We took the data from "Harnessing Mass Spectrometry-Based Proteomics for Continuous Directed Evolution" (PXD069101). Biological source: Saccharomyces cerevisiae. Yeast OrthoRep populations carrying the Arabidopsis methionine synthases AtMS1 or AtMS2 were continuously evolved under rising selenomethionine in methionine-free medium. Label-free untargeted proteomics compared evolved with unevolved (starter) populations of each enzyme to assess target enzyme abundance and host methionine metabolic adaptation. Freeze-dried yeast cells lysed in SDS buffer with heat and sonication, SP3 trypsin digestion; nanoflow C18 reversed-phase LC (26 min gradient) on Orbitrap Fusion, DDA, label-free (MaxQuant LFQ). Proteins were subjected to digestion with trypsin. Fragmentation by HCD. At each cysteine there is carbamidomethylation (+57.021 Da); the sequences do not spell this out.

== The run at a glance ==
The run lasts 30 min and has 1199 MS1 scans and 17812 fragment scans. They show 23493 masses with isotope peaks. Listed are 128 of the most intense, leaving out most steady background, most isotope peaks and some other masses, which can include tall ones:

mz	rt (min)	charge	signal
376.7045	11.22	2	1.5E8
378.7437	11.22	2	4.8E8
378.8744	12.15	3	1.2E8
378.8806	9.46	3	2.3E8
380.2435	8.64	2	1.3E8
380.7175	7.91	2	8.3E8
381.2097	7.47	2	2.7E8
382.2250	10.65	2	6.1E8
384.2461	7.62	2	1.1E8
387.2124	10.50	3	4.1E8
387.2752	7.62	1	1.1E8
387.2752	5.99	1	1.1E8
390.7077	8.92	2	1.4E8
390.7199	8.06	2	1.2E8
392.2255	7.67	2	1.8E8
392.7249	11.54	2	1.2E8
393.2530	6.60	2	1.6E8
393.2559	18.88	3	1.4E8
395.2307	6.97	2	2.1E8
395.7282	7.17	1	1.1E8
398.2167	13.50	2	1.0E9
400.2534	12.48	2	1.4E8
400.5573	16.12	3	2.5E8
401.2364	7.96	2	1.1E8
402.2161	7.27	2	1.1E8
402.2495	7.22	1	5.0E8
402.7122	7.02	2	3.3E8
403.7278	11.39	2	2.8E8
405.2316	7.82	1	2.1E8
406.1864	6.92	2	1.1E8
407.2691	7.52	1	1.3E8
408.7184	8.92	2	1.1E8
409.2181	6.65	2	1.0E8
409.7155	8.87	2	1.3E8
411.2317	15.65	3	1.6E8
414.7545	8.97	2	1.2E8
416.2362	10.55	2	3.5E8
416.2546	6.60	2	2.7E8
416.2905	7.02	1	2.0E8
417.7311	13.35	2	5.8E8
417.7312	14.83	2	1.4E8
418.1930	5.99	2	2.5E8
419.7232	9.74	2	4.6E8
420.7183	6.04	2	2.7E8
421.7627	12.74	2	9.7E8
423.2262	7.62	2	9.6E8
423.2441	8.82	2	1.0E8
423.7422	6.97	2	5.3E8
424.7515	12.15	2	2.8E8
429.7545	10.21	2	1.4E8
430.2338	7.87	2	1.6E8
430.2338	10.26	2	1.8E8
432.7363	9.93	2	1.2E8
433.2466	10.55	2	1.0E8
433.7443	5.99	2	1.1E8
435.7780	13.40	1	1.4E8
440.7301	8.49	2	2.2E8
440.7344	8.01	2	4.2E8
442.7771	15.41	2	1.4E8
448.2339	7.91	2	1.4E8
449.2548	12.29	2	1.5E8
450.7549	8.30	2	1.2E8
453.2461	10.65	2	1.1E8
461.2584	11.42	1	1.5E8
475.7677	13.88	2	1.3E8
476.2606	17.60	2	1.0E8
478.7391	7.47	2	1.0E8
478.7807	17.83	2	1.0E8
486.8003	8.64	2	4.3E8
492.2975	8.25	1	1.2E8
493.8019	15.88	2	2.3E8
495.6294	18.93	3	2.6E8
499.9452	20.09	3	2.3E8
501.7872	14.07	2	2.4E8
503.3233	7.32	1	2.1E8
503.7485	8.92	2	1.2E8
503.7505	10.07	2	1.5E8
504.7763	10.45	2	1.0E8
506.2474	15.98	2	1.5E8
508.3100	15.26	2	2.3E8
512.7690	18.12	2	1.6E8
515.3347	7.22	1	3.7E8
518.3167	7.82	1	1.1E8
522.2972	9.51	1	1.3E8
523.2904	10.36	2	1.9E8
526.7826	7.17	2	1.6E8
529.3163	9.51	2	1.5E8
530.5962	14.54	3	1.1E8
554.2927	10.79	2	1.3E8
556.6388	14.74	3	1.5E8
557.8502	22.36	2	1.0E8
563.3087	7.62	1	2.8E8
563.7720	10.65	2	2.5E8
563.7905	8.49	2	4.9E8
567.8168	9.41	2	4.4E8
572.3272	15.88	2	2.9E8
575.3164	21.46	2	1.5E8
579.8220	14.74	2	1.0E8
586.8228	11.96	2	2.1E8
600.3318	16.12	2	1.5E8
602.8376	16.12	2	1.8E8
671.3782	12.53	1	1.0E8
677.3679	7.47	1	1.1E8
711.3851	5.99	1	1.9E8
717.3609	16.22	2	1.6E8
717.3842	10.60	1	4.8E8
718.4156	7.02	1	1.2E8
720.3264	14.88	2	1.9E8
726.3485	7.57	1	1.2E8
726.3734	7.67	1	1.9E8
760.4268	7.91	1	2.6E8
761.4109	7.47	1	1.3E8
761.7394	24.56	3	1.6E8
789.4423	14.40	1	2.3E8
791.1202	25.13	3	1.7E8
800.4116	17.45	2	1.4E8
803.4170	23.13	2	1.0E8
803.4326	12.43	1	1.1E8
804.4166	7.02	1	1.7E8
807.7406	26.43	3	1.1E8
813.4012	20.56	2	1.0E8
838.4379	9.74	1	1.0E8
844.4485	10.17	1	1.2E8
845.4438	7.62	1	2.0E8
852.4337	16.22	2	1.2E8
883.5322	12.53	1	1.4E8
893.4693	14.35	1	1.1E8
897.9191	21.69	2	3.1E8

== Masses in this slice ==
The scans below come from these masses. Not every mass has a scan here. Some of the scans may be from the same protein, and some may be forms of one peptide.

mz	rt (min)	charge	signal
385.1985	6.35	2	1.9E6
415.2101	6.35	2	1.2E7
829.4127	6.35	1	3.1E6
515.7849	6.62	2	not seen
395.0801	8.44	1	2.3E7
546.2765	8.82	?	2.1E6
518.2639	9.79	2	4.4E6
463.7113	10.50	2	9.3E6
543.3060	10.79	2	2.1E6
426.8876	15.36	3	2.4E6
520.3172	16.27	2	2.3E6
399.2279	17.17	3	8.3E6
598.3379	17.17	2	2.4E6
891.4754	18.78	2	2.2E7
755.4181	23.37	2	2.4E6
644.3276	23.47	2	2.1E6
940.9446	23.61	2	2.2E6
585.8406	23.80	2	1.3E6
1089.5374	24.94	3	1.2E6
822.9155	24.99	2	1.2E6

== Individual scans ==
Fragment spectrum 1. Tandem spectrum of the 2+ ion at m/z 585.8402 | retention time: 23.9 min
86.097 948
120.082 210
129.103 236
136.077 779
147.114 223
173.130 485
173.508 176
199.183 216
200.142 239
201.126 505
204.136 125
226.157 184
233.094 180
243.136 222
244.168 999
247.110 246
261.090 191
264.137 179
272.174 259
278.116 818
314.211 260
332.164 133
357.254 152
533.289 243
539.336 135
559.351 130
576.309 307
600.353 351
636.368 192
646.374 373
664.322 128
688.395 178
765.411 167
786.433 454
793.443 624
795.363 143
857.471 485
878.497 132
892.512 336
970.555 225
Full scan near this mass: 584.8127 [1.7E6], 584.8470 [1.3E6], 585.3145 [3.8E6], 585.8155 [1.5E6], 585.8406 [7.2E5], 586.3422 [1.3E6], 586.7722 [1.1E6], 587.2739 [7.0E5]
Annotated peaks: 86.097 imm(L/I); 201.126 b2; 173.130 a2; 857.471 y7; 786.433 y6; 600.353 y5; 314.211 b3; 272.174 y2; 970.555 y8
Best match: SLLAWTNIPR, 98%

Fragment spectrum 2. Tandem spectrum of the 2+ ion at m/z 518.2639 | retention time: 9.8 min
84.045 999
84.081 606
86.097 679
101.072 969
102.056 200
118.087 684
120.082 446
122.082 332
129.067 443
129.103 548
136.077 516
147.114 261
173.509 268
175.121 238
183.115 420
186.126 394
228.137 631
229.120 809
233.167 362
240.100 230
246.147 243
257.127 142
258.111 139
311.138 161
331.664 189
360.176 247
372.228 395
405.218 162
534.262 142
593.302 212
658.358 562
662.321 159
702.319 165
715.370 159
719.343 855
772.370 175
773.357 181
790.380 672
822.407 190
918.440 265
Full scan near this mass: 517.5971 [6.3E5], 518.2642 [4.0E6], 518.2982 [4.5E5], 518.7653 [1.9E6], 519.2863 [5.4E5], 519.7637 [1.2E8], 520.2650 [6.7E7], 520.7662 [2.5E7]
Annotated peaks: 84.045 imm(E-H2O); 101.072 imm(Q); 719.343 b6; 229.120 y2-NH3; 118.087 y1; 790.380 b7; 228.137 y2-H2O; 84.081 imm(K-NH3); 120.082 imm(F); 918.440 b8; 360.176 b6^2+; 246.147 y2; 102.056 imm(E); 331.664 b5^2+; 773.357 b7-NH3; 772.370 b7-H2O; 702.319 b6-NH3; 405.218 b3; 662.321 b5; 257.127 int(QGA); 534.262 b4
Best match: KFEEQGAQV, 99%

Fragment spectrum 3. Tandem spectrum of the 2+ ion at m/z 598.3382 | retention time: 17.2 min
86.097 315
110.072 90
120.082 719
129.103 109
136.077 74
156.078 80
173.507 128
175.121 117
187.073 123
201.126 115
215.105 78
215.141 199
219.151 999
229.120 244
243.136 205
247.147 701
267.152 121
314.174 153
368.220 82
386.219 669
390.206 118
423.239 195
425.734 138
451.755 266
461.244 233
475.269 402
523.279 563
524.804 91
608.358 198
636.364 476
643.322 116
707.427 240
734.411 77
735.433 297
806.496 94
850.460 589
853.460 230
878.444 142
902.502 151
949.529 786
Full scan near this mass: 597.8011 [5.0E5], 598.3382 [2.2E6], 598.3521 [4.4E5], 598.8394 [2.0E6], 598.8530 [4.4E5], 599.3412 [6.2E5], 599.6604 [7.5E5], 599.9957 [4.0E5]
Annotated peaks: 219.151 a2; 949.529 y8; 120.082 imm(F); 247.147 b2; 386.219 y3; 850.460 y7; 523.279 y4; 636.364 y5; 475.269 y8^2+; 86.097 imm(L/I); 735.433 y6; 461.244 b4; 314.174 int(VVD); 425.734 y7^2+; 175.121 y1; 524.804 y9^2+; 110.072 imm(H); 368.220 y6^2+; 215.105 int(VD)
Best match: FVVDVLHPNR, 99%

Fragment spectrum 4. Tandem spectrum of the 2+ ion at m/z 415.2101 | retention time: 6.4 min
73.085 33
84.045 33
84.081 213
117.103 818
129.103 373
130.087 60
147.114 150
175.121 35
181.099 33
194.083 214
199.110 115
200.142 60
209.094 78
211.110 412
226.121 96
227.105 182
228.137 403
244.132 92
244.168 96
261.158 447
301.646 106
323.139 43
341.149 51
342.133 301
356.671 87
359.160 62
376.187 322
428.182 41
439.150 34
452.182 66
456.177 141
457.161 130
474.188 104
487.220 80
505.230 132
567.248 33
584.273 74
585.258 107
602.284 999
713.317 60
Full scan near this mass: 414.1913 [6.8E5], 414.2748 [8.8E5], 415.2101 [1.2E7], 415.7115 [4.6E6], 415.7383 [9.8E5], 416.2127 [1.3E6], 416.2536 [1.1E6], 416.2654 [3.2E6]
Annotated peaks: 602.284 y5; 261.158 y2; 211.110 b2-NH3; 228.137 b2; 129.103 y1-H2O; 376.187 y3; 342.133 int(PED); 84.081 imm(K-NH3); 227.105 int(PE); 147.114 y1; 456.177 int(PEDN); 505.230 y4; 199.110 int(PE-CO); 585.258 y5-NH3; 301.646 y5^2+; 226.121 int(QP); 244.132 y2-NH3; 356.671 y6-H2O^2+; 487.220 y4-H2O; 209.094 int(PE-H2O); 584.273 y5-H2O; 359.160 y3-NH3; 200.142 a2; 130.087 y1-NH3; 713.317 y6-NH3; 84.045 imm(E-H2O)
Best match: VQPEDNK, 99%

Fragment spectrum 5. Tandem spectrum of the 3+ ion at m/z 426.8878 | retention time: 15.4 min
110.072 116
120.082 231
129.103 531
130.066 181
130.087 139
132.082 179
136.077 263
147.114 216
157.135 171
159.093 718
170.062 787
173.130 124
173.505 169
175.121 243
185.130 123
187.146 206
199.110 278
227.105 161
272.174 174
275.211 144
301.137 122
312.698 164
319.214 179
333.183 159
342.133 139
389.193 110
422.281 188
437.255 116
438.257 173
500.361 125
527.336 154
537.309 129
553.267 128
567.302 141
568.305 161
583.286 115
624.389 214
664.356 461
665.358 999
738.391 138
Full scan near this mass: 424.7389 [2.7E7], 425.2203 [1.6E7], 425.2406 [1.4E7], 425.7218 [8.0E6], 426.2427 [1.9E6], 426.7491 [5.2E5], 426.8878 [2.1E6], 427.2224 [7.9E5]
Annotated peaks: 159.093 imm(W); 129.103 y1-H2O; 120.082 imm(F); 147.114 y1; 422.281 y3; 275.211 y2; 342.133 int(PED); 130.087 y1-NH3; 537.309 y4; 583.286 y9^2+; 389.193 y9^3+
Best match: IPEDTWDFKK, 99%

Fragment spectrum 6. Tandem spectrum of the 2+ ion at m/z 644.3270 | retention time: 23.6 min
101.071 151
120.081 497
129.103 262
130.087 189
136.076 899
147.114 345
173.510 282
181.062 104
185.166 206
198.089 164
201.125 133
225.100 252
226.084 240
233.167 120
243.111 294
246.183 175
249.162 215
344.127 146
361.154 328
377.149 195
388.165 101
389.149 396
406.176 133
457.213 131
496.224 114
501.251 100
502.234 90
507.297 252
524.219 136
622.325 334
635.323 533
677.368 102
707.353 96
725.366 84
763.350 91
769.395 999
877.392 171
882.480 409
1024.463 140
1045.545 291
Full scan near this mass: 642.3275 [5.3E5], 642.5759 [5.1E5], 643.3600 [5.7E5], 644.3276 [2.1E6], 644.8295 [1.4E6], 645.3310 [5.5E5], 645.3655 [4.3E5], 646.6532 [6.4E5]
Annotated peaks: 769.395 y6; 136.076 imm(Y); 635.323 p-H2O^2+; 120.081 imm(F); 882.480 y7; 389.149 b3-NH3; 147.114 y1; 622.325 y5; 243.111 b2; 1045.545 y8; 129.103 y1-H2O; 507.297 y4; 225.100 b2-H2O; 226.084 b2-NH3; 377.149 int(FDN); 130.087 y1-NH3; 246.183 y2; 877.392 b7-H2O; 101.071 a1; 1024.463 b8-H2O; 524.219 int(FDNF); 406.176 b3; 388.165 b3-H2O; 501.251 b4-H2O; 763.350 b6-H2O; 502.234 b4-NH3
Best match: QNYLFDNFVK, 99%

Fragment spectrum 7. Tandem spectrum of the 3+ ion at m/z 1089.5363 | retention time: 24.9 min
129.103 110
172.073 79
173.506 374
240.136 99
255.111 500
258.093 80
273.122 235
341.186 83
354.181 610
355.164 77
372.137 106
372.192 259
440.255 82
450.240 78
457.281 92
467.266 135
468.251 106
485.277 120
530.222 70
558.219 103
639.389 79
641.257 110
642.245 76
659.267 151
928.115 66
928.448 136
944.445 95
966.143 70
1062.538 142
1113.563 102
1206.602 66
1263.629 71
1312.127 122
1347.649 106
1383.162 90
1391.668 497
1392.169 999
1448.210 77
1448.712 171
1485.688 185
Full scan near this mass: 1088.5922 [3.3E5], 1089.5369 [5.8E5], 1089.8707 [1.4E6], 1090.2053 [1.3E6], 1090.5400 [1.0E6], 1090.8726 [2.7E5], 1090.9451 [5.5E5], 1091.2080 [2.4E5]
Annotated peaks: 1392.169 y25^2+ iso1; 354.181 b4-H2O; 255.111 b3-H2O; 1391.668 y25^2+; 372.192 b4; 273.122 b3; 1485.688 y13; 1448.712 y26^2+ iso1; 659.267 int(PCNWT); 1062.538 y20^2+; 467.266 b5-H2O; 485.277 b5; 468.251 b5-NH3; 372.137 int(PCN); 558.219 int(PCNW); 944.445 y8; 457.281 a5; 1383.162 y25-NH3^2+; 258.093 int(PC); 172.073 b2; 1448.210 y26^2+; 355.164 b4-NH3
Best match: NGTVLPCNWTPGAATIKPTVEDSKEYFEAA, 60% or something unlisted, 40%

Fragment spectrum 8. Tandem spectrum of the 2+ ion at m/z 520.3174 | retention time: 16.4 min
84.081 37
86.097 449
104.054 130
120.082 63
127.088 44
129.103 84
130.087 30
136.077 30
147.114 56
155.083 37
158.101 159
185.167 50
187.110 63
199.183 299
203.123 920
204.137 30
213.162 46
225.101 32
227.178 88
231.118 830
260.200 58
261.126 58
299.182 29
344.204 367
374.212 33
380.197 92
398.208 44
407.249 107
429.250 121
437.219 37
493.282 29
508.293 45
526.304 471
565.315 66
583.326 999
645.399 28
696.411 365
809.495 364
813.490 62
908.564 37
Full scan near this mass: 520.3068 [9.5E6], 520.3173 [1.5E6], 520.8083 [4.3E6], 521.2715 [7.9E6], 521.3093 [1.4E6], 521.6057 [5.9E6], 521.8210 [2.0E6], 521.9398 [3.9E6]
Annotated peaks: -
Best match: no peptide assigned

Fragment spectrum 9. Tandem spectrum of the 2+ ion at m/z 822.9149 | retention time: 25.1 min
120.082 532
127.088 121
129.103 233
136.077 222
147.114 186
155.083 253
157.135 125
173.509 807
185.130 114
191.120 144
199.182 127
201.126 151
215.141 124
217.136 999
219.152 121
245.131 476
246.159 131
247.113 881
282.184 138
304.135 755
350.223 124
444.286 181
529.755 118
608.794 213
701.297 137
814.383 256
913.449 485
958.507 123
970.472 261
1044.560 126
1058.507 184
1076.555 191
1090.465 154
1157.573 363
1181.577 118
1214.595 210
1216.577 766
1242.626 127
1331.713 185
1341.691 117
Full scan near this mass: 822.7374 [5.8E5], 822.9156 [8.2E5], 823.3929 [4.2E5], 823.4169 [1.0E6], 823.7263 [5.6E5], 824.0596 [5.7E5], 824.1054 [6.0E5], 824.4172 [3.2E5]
Annotated peaks: 247.113 y2; 1216.577 y11; 304.135 y3; 120.082 imm(F); 136.077 imm(Y); 608.794 y11^2+; 282.184 b3; 701.297 int(PTSDHY); 1242.626 b11; 157.135 a2; 1341.691 b12; 185.130 b2
Best match: LAPFPTSDHYLVGPM, 90%

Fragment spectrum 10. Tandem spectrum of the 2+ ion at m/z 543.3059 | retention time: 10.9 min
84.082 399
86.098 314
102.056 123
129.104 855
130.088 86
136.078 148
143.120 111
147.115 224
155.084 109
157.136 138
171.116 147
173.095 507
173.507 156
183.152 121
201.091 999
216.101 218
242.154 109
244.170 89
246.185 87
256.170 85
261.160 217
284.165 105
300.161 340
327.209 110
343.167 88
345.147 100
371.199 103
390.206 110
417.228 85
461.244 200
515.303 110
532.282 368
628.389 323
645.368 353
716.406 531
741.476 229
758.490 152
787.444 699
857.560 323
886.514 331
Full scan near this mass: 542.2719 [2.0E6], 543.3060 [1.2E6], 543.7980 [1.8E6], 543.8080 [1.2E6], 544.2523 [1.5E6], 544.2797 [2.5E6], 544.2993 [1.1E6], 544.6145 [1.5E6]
Annotated peaks: 129.104 y1-H2O; 84.082 imm(K-NH3); 628.389 y5; 86.098 imm(L/I); 741.476 y6; 147.115 y1; 102.056 a1; 515.303 y4; 345.147 b3; 244.170 y2; 130.088 y1-NH3
Best match: [Acetyl]-SSQIIDRPK, 99%
Likely also present: AEVAALAAENK, 2+, precursor 543.80. Ions: 201.091 b2; 261.160 y2; 300.161 b3; 371.199 b4; 390.206 y3; 461.244 y4; 532.282 y5; 645.368 y6; 716.406 y7; 787.444 y8; 886.514 y9

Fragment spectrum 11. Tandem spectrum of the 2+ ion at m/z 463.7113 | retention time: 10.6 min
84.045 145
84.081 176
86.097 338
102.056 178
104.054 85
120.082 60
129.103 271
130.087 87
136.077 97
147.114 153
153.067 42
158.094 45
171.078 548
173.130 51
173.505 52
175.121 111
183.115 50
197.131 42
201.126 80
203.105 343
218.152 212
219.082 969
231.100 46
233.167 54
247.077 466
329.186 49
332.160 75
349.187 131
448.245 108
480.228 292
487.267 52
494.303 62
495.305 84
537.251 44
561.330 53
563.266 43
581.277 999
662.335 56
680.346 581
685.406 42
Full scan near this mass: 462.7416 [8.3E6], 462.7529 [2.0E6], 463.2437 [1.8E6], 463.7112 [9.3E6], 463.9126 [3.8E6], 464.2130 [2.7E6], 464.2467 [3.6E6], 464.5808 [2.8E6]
Annotated peaks: 581.277 y5; 219.082 a2; 680.346 y6; 247.077 b2; 480.228 y4; 349.187 y3; 175.121 y1; 104.054 imm(M); 201.126 int(VT); 332.160 y3-NH3; 662.335 y6-H2O; 173.130 int(VT-CO); 183.115 int(VT-H2O); 158.094 y1-NH3; 563.266 y5-H2O
Best match: DMVTMSSR, 99%

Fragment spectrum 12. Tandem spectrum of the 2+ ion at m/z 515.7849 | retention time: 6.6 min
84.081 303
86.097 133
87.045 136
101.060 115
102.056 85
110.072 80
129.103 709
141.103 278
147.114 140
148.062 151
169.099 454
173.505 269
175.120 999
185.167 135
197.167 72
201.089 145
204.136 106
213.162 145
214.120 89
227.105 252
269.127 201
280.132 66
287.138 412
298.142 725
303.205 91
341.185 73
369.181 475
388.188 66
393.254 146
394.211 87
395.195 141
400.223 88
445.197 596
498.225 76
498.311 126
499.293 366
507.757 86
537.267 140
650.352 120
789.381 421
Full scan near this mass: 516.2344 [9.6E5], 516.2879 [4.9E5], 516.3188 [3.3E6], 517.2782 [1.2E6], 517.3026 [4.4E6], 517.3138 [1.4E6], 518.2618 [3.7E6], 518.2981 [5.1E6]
Annotated peaks: 129.103 y1-H2O; 789.381 y7; 84.081 imm(K-NH3); 395.195 y7^2+; 147.114 y1; 86.097 imm(L/I); 102.056 imm(E)
Best match: KIPEQNSSK, 90%

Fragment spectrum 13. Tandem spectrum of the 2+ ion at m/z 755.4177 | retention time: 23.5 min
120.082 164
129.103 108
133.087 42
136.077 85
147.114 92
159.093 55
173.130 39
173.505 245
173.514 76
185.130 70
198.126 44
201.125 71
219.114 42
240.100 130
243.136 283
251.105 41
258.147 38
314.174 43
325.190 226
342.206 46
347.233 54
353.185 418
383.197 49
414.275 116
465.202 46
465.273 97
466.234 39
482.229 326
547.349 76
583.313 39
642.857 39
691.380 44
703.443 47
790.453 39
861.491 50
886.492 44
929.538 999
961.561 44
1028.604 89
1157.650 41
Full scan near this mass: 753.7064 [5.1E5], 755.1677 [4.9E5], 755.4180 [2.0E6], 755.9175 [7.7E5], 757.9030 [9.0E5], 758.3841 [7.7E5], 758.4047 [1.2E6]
Annotated peaks: 353.185 b3; 482.229 b4; 325.190 a3; 240.100 b2; 129.103 y1-H2O; 147.114 y1; 1028.604 y8; 201.125 y2-NH3; 465.202 b4-NH3; 1157.650 y9
Best match: [Gln->pyro-Glu]-QQLELERRQQAK, 90%

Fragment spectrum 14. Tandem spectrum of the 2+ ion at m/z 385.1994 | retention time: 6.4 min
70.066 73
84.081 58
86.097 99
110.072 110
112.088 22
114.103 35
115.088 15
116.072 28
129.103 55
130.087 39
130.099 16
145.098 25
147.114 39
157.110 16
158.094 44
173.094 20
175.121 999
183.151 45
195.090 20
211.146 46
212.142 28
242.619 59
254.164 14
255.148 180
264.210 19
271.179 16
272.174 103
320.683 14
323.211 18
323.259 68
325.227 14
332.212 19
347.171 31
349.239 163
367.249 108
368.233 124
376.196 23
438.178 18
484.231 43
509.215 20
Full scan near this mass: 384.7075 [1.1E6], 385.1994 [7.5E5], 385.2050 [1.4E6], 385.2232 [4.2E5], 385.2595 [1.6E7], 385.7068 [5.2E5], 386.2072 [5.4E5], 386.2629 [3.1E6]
Annotated peaks: 110.072 imm(H); 86.097 imm(L/I); 84.081 imm(K-NH3); 129.103 y1-H2O; 130.087 y1-NH3; 147.114 y1; 376.196 p-H2O^2+
Best match: DHDAAIK, 60% or something unlisted, 40%

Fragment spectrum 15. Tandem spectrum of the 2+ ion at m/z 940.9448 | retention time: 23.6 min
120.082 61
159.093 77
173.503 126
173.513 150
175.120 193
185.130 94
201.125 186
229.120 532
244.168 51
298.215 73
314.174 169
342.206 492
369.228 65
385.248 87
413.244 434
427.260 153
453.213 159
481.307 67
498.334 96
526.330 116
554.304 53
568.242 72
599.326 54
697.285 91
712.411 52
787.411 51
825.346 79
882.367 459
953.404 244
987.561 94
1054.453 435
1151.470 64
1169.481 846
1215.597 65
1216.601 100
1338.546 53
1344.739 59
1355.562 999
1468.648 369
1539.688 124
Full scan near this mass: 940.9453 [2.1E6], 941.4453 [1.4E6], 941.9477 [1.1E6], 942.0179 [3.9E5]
Annotated peaks: 1355.562 y11; 1169.481 y10; 229.120 b2; 342.206 b3; 882.367 y7; 1054.453 y9; 413.244 b4; 1468.648 y12; 953.404 y8; 175.120 y1; 201.125 a2; 314.174 int(ELA); 453.213 y3; 427.260 int(ELAL); 1539.688 y13; 526.330 b5; 498.334 a5; 185.130 int(LA); 697.285 y5; 385.248 a4; 825.346 y6; 159.093 imm(W); 298.215 int(LAL); 568.242 y4; 1151.470 y10-H2O; 1338.546 y11-NH3; 712.411 b6
Best match: VELALWDTAGQEDYDR, 99%

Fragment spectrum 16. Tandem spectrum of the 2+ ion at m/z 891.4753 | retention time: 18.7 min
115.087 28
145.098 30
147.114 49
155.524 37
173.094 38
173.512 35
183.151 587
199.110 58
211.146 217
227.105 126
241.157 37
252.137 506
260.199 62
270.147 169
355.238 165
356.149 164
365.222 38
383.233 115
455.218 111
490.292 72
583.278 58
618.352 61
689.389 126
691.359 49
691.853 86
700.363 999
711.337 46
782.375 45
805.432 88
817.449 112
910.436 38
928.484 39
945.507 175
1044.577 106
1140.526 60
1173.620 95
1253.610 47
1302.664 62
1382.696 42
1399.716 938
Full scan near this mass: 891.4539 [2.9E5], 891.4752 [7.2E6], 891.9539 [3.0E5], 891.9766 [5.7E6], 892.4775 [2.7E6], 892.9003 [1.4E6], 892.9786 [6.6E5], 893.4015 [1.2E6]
Annotated peaks: -
Best match: unknown

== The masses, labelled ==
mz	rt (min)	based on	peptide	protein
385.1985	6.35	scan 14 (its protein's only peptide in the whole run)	DHDAAIK (uncertain)	CDC27, if the peptide is right (rests on one peptide)
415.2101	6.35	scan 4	VQPEDNK	HSP12
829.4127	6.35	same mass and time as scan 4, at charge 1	VQPEDNK	HSP12
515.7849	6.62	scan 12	KIPEQNSSK	NDI1
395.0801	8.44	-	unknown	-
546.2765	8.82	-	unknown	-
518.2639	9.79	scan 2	KFEEQGAQV	TSA1
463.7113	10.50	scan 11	DMVTMSSR	AAT2
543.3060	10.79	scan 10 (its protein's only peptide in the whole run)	[Acetyl]-SSQIIDRPK	SMD2 (rests on one peptide)
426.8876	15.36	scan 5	IPEDTWDFKK	PDA1
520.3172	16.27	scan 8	unknown	-
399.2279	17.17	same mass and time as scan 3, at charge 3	FVVDVLHPNR	RPS24A
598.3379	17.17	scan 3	FVVDVLHPNR	RPS24A
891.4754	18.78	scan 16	unknown	-
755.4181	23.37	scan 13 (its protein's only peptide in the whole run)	[Gln->pyro-Glu]-QQLELERRQQAK	BIK1 (rests on one peptide)
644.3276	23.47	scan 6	QNYLFDNFVK	YNL247W
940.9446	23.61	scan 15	VELALWDTAGQEDYDR	RHO1
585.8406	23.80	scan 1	SLLAWTNIPR	TSA1 (or a close relative)
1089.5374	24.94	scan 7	NGTVLPCNWTPGAATIKPTVEDSKEYFEAA (uncertain)	TSA1, if the peptide is right
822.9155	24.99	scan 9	LAPFPTSDHYLVGPM	REE1

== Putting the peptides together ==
- Scans 1 and 2: 2 peptides of Peroxiredoxin TSA1 (TSA1, P34760). These scans cover residues 61-69 and 79-88 of its 196 residues. 1 of the peptides could also come from a close relative. Scan 7 may belong here too.